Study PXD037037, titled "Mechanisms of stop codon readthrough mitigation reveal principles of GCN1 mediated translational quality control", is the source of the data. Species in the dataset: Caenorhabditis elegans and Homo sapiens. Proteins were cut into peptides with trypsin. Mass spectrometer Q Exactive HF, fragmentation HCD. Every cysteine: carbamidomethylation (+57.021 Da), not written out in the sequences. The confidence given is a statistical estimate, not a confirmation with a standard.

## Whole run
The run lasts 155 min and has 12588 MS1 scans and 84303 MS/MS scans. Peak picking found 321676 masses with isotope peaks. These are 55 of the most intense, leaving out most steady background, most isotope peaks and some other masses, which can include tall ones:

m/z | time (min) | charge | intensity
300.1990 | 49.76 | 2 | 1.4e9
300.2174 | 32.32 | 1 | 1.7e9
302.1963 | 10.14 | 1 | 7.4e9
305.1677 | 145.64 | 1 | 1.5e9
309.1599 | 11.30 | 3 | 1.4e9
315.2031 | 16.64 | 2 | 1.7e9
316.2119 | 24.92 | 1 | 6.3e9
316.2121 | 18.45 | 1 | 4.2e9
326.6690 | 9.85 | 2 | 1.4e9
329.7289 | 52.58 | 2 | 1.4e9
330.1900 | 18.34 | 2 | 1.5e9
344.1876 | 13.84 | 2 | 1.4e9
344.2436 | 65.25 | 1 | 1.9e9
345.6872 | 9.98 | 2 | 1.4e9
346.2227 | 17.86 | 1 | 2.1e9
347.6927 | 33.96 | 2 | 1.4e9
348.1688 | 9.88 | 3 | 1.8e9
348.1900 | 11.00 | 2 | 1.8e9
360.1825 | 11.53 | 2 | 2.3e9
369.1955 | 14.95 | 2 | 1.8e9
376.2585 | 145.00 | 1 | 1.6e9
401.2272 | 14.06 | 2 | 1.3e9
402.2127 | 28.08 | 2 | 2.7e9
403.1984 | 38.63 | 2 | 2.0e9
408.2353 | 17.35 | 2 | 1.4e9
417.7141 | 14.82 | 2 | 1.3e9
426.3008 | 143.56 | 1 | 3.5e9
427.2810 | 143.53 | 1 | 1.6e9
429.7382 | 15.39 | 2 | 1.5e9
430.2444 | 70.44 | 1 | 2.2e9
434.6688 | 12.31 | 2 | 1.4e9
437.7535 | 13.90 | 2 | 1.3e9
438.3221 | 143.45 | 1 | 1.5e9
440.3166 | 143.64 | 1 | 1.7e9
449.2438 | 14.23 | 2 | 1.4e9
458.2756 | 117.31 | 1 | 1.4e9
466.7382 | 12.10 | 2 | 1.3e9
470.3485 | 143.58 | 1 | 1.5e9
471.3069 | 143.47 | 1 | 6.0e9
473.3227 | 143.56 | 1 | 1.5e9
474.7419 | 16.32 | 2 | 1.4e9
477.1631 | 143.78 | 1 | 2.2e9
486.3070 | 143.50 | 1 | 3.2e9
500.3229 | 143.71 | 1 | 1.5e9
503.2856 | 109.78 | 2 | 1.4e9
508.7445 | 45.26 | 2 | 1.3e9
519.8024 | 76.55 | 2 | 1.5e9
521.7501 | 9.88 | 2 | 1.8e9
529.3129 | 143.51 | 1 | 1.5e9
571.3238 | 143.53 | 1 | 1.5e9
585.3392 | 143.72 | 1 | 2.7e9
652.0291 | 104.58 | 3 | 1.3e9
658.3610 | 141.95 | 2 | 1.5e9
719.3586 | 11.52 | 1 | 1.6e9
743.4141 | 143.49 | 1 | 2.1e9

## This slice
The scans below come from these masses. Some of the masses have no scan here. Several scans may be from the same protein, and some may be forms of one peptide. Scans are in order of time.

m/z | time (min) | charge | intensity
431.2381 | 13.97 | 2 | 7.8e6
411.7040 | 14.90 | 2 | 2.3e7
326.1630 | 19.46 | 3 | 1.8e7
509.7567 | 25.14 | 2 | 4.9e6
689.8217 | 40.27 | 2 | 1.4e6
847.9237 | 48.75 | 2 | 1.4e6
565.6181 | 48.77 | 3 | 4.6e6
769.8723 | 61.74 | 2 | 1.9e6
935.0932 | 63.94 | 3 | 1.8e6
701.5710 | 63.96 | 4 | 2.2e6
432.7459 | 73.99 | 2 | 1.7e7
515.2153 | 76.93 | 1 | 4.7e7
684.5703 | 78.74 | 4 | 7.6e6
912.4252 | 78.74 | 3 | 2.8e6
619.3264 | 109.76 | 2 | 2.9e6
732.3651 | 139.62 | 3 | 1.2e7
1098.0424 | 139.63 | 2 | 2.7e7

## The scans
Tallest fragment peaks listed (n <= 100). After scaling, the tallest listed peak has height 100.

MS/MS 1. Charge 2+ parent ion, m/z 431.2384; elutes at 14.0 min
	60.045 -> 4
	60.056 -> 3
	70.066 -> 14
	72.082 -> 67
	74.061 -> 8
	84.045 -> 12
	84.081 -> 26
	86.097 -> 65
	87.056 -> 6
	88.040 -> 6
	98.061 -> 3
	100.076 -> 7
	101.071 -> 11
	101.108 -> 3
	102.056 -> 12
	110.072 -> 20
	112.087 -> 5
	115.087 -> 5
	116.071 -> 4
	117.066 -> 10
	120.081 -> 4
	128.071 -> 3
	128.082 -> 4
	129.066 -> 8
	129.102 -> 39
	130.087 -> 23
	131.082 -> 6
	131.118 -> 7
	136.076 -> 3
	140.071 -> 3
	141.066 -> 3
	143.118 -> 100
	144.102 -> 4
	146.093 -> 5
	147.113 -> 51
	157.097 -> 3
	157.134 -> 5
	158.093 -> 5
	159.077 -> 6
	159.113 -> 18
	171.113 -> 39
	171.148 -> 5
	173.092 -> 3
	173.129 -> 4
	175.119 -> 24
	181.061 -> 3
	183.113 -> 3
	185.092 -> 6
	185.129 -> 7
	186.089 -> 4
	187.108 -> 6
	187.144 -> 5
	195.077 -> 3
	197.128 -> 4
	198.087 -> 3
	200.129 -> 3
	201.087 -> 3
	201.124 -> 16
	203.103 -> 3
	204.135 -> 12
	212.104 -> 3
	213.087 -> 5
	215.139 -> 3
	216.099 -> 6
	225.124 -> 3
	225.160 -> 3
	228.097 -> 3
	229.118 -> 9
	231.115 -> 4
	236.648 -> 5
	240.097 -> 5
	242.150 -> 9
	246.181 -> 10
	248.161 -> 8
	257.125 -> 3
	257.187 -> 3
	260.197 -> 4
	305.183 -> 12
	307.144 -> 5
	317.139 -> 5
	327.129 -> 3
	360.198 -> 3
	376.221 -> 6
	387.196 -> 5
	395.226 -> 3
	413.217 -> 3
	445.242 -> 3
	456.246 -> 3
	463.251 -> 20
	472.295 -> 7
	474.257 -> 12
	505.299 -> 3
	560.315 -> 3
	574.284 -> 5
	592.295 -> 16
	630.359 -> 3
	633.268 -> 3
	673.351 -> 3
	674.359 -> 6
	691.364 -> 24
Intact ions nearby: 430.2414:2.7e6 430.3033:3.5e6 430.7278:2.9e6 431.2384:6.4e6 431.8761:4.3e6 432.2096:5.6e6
Fragment matches:
mz,ion
143.118,a2
72.082,imm(V)
147.113,y1
129.102,y1-H2O
171.113,b2
84.081,imm(K-NH3)
691.364,y7
130.087,y1-NH3
463.251,y5
592.295,y6
305.183,y3
84.045,imm(E-H2O)
102.056,imm(E)
248.161,y2
74.061,imm(T)
216.099,int SAG
376.221,y4
574.284,y6-H2O
60.045,imm(S)
101.108,imm(K)
673.351,y7-H2O
198.087,int SAG-H2O
445.242,y5-H2O
Interpretation: AVVESAGTK
Est. probability: 99%

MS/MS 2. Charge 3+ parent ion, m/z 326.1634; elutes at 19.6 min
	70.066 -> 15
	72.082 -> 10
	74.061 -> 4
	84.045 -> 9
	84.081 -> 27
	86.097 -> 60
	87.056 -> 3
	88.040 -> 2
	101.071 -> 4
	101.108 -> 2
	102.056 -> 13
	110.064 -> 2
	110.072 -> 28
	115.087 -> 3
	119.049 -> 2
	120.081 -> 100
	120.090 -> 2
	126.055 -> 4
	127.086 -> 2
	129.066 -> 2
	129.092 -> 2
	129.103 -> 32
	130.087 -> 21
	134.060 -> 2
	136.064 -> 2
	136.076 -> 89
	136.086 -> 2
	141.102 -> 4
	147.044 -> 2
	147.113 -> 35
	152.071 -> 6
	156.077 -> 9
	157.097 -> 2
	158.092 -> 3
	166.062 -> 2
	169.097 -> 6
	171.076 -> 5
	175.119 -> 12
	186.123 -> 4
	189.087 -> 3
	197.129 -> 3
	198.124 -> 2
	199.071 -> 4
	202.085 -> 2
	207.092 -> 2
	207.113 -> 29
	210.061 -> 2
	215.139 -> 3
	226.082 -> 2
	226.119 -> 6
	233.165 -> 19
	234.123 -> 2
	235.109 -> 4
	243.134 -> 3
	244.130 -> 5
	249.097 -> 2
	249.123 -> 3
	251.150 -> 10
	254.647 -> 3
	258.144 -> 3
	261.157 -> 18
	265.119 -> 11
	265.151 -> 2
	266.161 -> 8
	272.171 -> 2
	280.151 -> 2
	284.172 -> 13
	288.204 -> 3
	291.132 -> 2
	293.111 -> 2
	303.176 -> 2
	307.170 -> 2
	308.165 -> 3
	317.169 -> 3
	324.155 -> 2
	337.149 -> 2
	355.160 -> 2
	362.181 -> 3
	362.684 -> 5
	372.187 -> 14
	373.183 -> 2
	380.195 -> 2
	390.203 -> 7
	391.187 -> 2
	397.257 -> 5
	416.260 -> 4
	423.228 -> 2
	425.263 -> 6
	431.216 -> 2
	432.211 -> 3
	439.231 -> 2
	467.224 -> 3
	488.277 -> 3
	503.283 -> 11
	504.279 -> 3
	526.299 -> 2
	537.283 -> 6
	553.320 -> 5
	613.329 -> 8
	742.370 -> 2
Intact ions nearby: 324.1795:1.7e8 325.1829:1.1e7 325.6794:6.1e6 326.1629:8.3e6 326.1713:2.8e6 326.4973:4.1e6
Fragment matches:
mz,ion
136.076,imm(Y)
86.097,imm(L/I)
147.113,y1
129.103,y1-H2O
207.113,a2
110.072,imm(H)
84.081,imm(K-NH3)
130.087,y1-NH3
102.056,imm(E)
284.172,y2
84.045,imm(E-H2O)
266.161,y2-H2O
613.329,y5
362.684,y6-H2O²⁺
397.257,y3
235.109,b2
74.061,y1²⁺
254.647,y4-H2O²⁺
467.224,int SELH
362.181,int ELH-H2O
101.108,imm(K)
380.195,int ELH
526.299,y4
307.170,y5²⁺
742.370,y6
Interpretation: AYESELHK
Est. probability: 99%

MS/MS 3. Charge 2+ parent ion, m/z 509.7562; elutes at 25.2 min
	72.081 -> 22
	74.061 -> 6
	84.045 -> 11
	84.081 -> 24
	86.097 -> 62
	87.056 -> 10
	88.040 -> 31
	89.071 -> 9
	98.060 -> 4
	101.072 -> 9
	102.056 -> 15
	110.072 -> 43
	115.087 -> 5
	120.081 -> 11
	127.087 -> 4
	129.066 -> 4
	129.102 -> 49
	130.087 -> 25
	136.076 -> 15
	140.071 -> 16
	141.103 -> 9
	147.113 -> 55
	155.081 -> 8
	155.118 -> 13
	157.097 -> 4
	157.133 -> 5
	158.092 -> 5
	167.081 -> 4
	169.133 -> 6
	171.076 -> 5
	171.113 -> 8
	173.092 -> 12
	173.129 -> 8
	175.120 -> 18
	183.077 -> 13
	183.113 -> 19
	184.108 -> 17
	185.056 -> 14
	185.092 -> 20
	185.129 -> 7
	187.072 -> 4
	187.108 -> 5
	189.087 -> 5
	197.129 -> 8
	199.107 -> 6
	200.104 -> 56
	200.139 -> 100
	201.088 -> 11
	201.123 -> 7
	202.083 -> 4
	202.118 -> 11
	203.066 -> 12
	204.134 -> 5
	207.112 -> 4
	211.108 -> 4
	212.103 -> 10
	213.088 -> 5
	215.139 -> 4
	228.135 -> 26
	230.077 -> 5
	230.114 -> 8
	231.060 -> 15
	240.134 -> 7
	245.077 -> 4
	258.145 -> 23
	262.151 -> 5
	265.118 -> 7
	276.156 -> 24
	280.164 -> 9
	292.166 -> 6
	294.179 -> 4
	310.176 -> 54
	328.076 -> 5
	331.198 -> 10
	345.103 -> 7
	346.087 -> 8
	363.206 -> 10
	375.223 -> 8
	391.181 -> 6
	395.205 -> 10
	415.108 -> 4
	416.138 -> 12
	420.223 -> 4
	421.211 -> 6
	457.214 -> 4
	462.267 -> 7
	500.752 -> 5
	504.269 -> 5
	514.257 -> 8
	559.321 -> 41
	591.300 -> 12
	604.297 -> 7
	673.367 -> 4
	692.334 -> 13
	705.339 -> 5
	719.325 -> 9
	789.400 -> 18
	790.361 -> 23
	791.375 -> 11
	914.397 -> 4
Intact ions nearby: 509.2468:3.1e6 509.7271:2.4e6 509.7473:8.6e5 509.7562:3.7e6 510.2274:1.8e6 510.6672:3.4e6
Fragment matches:
mz,ion
86.097,imm(L/I)
147.113,y1
129.102,y1-H2O
88.040,imm(D)
130.087,y1-NH3
276.156,y2
84.081,imm(K-NH3)
258.145,y2-H2O
789.400,y7
102.056,imm(E)
591.300,y5
84.045,imm(E-H2O)
202.118,a2
212.103,b2-H2O
395.205,y7²⁺
101.072,a1
230.114,b2
74.061,imm(T)
391.181,y3
213.088,b2-NH3
500.752,parent-H2O²⁺
504.269,y4
Interpretation: QTPTSLDEK
Est. probability: 99%

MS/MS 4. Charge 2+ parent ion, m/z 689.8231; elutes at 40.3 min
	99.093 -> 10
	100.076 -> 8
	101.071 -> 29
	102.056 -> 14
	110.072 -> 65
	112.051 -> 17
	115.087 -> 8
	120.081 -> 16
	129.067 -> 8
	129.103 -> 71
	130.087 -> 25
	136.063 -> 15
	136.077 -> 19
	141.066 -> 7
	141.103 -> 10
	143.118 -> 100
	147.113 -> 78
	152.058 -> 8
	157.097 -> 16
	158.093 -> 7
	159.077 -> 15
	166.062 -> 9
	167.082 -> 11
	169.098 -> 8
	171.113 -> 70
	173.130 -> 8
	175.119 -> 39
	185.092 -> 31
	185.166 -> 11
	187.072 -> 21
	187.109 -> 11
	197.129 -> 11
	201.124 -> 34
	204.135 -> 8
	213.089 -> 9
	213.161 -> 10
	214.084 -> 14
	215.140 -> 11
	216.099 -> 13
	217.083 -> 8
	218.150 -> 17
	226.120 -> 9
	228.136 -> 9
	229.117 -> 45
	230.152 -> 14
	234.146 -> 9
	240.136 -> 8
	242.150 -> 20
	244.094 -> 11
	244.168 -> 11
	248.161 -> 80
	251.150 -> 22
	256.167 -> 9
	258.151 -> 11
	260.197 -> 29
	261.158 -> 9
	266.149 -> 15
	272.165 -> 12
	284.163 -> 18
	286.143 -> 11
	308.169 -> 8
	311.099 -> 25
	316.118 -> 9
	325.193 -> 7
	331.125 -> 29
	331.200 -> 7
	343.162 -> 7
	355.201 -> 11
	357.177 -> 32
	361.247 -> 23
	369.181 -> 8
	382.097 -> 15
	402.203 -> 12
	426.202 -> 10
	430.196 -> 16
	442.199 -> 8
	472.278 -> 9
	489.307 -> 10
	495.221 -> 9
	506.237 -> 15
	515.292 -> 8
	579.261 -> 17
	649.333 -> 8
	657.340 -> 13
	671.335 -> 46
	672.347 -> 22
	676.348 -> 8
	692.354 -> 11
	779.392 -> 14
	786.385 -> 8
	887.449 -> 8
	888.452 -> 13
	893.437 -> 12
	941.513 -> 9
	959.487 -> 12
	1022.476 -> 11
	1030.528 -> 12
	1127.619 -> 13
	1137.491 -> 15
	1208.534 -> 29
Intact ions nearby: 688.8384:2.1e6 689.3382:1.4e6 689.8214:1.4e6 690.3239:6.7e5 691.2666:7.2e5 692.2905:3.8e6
Fragment matches:
mz,ion
143.118,a2
248.161,y2
147.113,y1
129.103,y1-H2O
171.113,b2
357.177,b4
1208.534,y11
331.125,int ENS
130.087,y1-NH3
242.150,b3
579.261,y5
1137.491,y10
230.152,y2-H2O
102.056,imm(E)
692.354,y6
1022.476,y9
Interpretation: AVADENSLSDETK
Est. probability: 99%

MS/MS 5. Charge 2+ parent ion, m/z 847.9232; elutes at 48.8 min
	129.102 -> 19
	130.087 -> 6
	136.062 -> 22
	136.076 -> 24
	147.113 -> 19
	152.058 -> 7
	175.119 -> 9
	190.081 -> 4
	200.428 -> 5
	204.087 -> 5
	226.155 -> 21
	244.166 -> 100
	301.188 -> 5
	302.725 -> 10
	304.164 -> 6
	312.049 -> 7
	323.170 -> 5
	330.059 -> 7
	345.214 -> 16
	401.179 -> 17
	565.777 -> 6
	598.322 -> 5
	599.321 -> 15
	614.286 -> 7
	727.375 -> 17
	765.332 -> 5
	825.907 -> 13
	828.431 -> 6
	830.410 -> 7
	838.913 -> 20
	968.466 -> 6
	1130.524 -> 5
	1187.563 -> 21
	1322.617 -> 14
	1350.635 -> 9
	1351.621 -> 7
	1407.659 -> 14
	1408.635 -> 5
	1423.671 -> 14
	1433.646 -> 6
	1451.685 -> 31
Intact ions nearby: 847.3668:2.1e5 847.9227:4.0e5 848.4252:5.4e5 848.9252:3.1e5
Fragment matches:
mz,ion
244.166,y2
1451.685,b13
136.076,imm(Y)
226.155,y2-H2O
1187.563,b11
838.913,parent-H2O²⁺
147.113,y1
129.102,y1-H2O
727.375,b6
401.179,b3
345.214,y3
1350.635,b12
614.286,b5
828.431,b7
130.087,y1-NH3
565.777,b10²⁺
968.466,y9
1433.646,b13-H2O
1130.524,b10
Interpretation: REDNVITTNSGYTPK
Est. probability: 99%

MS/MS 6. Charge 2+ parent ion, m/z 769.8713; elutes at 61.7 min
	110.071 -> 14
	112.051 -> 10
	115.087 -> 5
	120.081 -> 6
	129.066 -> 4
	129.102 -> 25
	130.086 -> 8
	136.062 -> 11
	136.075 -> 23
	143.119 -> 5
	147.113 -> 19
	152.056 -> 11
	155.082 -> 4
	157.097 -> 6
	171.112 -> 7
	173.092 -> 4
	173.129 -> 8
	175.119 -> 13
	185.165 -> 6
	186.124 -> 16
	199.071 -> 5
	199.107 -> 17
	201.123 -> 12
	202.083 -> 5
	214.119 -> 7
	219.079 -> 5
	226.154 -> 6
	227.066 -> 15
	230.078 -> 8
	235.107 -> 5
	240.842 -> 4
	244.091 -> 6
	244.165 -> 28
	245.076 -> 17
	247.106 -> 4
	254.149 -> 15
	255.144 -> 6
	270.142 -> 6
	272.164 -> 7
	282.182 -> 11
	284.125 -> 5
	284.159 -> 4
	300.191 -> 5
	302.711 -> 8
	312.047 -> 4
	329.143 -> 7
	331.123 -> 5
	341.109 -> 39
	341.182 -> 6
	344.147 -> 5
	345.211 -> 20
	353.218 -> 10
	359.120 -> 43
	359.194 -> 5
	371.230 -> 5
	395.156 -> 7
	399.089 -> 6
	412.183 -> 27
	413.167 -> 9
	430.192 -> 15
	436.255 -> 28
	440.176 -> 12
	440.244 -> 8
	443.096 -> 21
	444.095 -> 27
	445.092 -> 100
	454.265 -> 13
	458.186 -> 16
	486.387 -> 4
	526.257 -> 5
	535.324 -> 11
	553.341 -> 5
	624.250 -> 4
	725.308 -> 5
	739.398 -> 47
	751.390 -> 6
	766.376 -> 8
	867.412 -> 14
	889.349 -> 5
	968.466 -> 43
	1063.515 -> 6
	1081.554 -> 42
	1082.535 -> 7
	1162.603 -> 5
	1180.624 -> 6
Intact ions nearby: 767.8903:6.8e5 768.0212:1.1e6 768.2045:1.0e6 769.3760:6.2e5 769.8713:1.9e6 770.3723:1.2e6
Relative to scan 5, the neutral mass is about 156.10 Da lighter. Recurring here: that scan's y1, y2, y3 and y9. Moved by the same mass: that scan's b3 to 245.076 (b2 here), b5 to 458.186 (b4 here).
Fragment matches:
mz,ion
968.466,y9
359.120,b3
1081.554,y10
341.109,b3-H2O
244.165,y2
129.102,y1-H2O
136.075,imm(Y)
345.211,y3
147.113,y1
245.076,b2
458.186,b4
227.066,b2-H2O
430.192,a4
867.412,y8
440.176,b4-H2O
766.376,y7
130.086,y1-NH3
329.143,int DNV
226.154,y2-H2O
1180.624,y11
331.123,a3
1162.603,y11-H2O
Interpretation: EDNVITTNSGYTPK
Est. probability: 99%

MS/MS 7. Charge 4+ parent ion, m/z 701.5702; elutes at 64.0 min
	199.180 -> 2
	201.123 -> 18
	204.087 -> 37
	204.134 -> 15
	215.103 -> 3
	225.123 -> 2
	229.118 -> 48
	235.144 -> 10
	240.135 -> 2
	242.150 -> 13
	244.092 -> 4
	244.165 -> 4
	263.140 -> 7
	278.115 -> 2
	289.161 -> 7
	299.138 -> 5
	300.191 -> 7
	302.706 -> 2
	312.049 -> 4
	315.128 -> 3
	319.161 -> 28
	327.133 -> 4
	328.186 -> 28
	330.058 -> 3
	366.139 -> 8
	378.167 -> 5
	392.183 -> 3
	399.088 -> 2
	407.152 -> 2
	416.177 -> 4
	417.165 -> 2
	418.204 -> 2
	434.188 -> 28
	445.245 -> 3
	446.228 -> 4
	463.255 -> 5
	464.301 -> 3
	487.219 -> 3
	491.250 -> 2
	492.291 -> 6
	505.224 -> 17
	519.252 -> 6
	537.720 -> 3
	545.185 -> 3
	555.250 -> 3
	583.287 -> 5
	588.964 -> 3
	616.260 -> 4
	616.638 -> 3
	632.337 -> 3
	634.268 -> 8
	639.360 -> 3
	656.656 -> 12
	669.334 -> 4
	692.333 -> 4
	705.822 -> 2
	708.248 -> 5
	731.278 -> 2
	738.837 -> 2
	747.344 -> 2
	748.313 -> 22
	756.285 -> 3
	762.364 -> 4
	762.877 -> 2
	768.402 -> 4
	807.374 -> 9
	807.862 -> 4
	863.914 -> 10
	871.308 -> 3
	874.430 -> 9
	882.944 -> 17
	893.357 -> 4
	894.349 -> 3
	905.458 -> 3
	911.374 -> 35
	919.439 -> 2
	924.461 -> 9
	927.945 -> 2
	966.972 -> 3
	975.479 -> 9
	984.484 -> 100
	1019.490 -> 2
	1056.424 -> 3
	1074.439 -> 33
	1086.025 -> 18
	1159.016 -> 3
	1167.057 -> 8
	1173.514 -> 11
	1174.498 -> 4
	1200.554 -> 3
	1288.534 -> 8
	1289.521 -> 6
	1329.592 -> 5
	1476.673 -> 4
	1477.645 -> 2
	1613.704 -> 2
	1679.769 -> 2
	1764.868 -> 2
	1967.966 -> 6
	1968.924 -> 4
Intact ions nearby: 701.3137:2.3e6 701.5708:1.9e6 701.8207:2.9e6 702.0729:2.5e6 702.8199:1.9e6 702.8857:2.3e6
Fragment matches:
mz,ion
984.484,Y1²⁺
204.087,HexNAc oxonium
1086.025,Y2²⁺
882.944,Y0²⁺
242.150,b2
656.656,Y1³⁺
1167.057,Y3²⁺
366.139,HexHexNAc oxonium
289.161,y2
519.252,y4
1967.966,Y1
492.291,b4
768.402,b6
762.364,y12²⁺
632.337,y5
639.360,b5
588.964,Y0³⁺
905.458,b7
555.250,y9-NH3²⁺
418.204,y3
1764.868,Y0
225.123,b2-NH3
705.822,y11²⁺
1019.490,b8
Interpretation: IQIHFEHNNLTENR, glycosylated (about 1038 Da of glycan, composition uncertain)
Est. probability: 90%

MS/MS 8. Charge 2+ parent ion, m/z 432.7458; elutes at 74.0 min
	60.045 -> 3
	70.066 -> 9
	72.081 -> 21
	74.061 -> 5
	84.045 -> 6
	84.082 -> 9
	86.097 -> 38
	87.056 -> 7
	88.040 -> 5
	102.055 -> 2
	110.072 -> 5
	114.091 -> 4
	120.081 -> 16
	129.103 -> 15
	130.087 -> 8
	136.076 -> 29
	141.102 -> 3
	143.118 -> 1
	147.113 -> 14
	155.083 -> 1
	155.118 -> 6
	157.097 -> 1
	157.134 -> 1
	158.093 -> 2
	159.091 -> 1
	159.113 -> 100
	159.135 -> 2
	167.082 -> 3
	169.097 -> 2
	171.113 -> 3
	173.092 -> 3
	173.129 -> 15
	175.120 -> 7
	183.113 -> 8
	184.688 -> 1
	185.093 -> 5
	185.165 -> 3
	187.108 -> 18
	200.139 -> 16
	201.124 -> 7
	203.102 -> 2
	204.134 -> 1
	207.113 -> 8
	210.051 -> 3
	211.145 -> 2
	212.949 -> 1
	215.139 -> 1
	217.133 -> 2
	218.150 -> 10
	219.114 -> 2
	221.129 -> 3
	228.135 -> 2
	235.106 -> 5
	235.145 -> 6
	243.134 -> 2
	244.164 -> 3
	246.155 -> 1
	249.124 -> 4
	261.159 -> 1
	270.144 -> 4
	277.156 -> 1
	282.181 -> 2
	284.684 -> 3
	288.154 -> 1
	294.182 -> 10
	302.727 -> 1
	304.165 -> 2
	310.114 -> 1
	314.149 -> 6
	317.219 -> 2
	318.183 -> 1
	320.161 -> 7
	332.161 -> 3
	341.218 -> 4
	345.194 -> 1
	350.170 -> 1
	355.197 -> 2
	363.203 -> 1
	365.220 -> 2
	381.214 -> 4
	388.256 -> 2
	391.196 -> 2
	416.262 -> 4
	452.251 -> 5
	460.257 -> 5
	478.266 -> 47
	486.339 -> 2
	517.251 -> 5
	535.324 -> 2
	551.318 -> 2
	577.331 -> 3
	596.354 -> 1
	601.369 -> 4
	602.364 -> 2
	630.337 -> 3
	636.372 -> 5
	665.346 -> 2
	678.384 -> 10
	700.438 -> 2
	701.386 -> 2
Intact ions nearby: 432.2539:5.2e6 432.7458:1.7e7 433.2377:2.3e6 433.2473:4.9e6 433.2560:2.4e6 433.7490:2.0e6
Fragment matches:
mz,ion
159.113,a2
478.266,y4
72.081,imm(V)
187.108,b2
120.081,imm(F)
173.129,int VT-CO
129.103,y1-H2O
147.113,y1
294.182,y2
678.384,y6
70.066,imm(P)
84.082,imm(K-NH3)
207.113,int SF-CO
183.113,int VT-H2O
130.087,y1-NH3
201.124,int VT
314.149,int PSF-H2O
185.093,int PS
460.257,y4-H2O
235.106,int SF
74.061,imm(T)
270.144,b3-H2O
381.214,y3
332.161,int PSF
577.331,y5
60.045,a1
167.082,int PS-H2O
169.097,b2-H2O
288.154,b3
277.156,y2-NH3
157.097,int PS-CO
363.203,y3-H2O
Interpretation: SVTVPSFK
Est. probability: 99%

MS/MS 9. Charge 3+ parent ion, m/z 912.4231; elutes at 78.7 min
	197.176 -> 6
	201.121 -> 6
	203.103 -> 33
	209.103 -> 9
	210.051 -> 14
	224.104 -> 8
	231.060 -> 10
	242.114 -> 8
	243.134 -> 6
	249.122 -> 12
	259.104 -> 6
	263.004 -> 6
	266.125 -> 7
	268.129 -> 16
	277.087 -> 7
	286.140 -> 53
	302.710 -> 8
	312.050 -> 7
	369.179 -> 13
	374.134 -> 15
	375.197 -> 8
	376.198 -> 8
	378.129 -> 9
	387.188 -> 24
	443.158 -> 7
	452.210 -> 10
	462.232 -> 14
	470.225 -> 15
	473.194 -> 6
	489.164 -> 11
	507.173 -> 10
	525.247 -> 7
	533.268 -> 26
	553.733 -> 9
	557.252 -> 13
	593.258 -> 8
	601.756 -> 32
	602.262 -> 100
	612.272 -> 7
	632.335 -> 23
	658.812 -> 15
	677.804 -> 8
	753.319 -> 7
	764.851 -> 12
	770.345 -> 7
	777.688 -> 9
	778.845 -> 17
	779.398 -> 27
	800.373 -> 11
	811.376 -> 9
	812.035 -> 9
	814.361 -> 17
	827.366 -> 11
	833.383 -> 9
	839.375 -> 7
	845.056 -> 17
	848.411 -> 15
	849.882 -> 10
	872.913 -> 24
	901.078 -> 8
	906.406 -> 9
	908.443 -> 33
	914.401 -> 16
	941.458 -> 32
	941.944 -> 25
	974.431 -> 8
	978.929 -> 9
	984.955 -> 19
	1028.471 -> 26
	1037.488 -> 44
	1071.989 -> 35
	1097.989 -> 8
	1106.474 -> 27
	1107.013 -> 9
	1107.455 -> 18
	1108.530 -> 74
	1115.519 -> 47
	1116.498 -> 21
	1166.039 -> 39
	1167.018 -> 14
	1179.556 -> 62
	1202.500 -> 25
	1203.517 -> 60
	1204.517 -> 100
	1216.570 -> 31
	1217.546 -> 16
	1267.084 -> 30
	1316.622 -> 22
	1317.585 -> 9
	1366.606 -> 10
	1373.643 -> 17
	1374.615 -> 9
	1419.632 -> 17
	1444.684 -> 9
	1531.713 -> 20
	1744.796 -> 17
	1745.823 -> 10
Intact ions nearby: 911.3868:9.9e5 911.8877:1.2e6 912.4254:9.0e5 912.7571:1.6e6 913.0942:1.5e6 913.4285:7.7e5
Fragment matches:
mz,ion
1108.530,y10
1179.556,y11
286.140,b3-H2O
1115.519,y23²⁺
1037.488,y9
1166.039,y24²⁺
1071.989,y22²⁺
203.103,b2
908.443,y8
941.458,y19²⁺
1216.570,b26²⁺
1267.084,y26²⁺
779.398,y7
1028.471,y21²⁺
533.268,y5
872.913,y18²⁺
387.188,b4-H2O
632.335,y6
1316.622,y12
1531.713,y15
984.955,y20²⁺
1373.643,y13
1744.796,y18
778.845,b17²⁺
814.361,b18²⁺
845.056,y26³⁺
1419.632,b16
914.401,b20²⁺
658.812,y12²⁺
462.232,y4
849.882,b19²⁺
1107.013,y23-NH3²⁺
978.929,b21²⁺
906.406,parent-H2O³⁺
209.103,int HA
1444.684,y14
811.376,y25³⁺
1317.585,y27²⁺
375.197,y3
266.125,int AGH
Interpretation: TTTTTSSSSHGGVSAGHAAEEFVASAER
Est. probability: 99%

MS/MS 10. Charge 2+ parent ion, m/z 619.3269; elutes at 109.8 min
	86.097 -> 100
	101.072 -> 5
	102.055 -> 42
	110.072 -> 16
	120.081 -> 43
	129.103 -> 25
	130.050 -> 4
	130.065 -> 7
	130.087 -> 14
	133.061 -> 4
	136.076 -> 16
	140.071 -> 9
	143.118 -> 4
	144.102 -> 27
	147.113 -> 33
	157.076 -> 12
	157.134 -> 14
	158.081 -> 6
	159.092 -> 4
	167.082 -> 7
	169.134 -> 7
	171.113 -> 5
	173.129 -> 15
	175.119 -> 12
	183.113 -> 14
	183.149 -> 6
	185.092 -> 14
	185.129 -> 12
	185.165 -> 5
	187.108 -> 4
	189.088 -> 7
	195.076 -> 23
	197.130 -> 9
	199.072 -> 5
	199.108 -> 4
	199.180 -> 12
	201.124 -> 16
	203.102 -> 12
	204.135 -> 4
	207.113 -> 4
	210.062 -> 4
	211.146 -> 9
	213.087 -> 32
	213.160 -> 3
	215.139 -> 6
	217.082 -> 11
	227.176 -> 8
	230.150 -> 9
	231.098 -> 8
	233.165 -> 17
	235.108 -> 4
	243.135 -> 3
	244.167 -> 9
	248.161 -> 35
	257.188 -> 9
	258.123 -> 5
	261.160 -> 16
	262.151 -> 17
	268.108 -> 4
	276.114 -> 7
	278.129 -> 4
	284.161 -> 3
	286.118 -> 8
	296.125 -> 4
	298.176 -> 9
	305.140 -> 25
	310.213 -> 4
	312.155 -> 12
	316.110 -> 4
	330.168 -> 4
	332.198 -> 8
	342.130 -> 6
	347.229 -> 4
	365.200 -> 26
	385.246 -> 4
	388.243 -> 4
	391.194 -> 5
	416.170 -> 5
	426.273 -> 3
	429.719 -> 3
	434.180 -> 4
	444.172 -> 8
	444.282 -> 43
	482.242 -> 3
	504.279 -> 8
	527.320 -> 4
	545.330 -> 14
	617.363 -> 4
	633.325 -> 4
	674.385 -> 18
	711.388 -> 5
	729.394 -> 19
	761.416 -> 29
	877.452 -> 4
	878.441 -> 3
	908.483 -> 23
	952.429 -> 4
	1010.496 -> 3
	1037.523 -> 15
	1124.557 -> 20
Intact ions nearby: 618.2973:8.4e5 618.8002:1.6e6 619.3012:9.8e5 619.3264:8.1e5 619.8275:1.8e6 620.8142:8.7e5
Fragment matches:
mz,ion
86.097,imm(L/I)
120.081,imm(F)
102.055,imm(E)
761.416,y7
908.483,y8
1124.557,y10
674.385,y6
262.151,y2
201.124,b2
173.129,a2
1037.523,y9
183.113,b2-H2O
175.119,y1
312.155,b3-H2O
504.279,y4
391.194,y3
330.168,b3
617.363,y5
Interpretation: ISEFSGLLESR
Est. probability: 99%

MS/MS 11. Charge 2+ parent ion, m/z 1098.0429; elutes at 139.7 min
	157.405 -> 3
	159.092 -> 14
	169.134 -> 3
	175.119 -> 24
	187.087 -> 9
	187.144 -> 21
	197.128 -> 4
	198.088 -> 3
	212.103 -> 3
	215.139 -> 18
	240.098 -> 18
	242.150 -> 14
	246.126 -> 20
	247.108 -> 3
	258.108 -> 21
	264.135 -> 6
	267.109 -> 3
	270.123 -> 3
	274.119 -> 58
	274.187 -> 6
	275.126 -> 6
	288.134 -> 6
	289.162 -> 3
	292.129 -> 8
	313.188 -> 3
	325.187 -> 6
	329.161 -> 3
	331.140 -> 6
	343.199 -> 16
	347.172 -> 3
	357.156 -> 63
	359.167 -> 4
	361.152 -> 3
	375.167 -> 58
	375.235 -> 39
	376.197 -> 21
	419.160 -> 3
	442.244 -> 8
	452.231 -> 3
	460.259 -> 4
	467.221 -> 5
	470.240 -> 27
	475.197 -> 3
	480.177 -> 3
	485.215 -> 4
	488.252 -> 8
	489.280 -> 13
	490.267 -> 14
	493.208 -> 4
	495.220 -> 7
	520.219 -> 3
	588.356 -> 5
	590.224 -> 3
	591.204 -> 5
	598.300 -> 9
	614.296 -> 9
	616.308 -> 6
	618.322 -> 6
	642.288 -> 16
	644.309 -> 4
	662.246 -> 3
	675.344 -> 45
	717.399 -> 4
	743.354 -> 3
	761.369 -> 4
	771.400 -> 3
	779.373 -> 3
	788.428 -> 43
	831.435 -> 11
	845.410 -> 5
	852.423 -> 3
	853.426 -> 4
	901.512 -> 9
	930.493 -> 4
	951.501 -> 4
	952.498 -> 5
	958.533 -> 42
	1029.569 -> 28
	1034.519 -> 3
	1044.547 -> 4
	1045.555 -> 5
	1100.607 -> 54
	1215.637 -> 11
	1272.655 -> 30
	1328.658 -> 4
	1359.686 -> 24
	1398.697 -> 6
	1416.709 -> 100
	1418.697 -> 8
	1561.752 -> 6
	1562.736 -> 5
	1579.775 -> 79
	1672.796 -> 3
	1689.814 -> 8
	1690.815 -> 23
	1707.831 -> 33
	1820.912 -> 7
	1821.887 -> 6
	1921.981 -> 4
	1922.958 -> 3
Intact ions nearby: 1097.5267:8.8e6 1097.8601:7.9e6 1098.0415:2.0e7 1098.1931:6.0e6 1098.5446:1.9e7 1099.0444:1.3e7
Fragment matches:
mz,ion
1416.709,y15
1579.775,y16
357.156,b3-H2O
375.167,b3
274.119,b2
1100.607,y11
675.344,y6
788.428,y7
958.533,y9
375.235,y3
1707.831,y17
1272.655,y13
1029.569,y10
470.240,b4-H2O
1359.686,y14
175.119,y1
1690.815,y17-NH3
187.144,int TI-CO
258.108,int DAA
246.126,a2
215.139,int TI
343.199,int TIQ
490.267,y4
159.092,imm(W)
242.150,int IQ
1215.637,y12
598.300,b5-H2O
901.512,y8
488.252,b4
292.129,int QY
1689.814,y17-H2O
1820.912,y18
264.135,int QY-CO
325.187,int TIQ-H2O
1398.697,y15-H2O
274.187,y2
1561.752,y16-H2O
618.322,y5
616.308,b5
288.134,int WT
845.410,y17-H2O²⁺
1562.736,y16-NH3
197.128,int TI-H2O
761.369,b6-H2O
460.259,a4
1921.981,y19
771.400,y7-NH3
347.172,a3
779.373,b6
270.123,int WT-H2O
313.188,int AAGI
Interpretation: SWTIQYGSGDAAGILGQDTVR
Est. probability: 99%

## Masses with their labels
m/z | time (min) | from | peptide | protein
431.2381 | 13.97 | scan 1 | AVVESAGTK | ddx-27
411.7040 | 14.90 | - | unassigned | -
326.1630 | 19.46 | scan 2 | AYESELHK | ifb-2
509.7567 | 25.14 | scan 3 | QTPTSLDEK | ddx-27
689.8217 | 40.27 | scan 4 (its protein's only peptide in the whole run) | AVADENSLSDETK | C23H4.8 (rests on one peptide)
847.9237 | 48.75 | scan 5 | REDNVITTNSGYTPK | Y73F4A.1
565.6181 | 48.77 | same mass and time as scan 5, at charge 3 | REDNVITTNSGYTPK | Y73F4A.1
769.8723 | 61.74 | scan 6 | EDNVITTNSGYTPK | Y73F4A.1
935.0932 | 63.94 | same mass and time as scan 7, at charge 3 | IQIHFEHNNLTENR carrying about 1038 Da of N-glycan of unsettled composition | Y73F4A.1
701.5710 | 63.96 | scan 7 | IQIHFEHNNLTENR with an N-glycan of about 1038 Da, composition not settled | Y73F4A.1
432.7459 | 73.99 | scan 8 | SVTVPSFK | strl-1
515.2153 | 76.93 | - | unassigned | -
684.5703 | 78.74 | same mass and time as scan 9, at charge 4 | TTTTTSSSSHGGVSAGHAAEEFVASAER | ifb-2
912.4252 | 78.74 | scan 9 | TTTTTSSSSHGGVSAGHAAEEFVASAER | ifb-2
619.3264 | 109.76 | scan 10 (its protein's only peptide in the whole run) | ISEFSGLLESR | inpp-4b (rests on one peptide)
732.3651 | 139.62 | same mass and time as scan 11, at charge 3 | SWTIQYGSGDAAGILGQDTVR | asp-6
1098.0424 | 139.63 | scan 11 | SWTIQYGSGDAAGILGQDTVR | asp-6

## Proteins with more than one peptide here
- Scans 1 and 3: 2 peptides of RNA helicase (ddx-27, Q95XM9). These scans cover residues 59-67 and 645-653 of its 739 residues.
- Scans 2 and 9: 2 peptides of Intermediate filament protein ifb-2 (ifb-2, Q19286). These scans cover residues 11-38 and 334-341 of its 543 residues.
- Scans 5, 6 and 7: 3 peptides of DOMON domain-containing protein Y73F4A.1 (Y73F4A.1, Q9XWC2). These scans cover residues 39-52 and 75-89 of its 182 residues.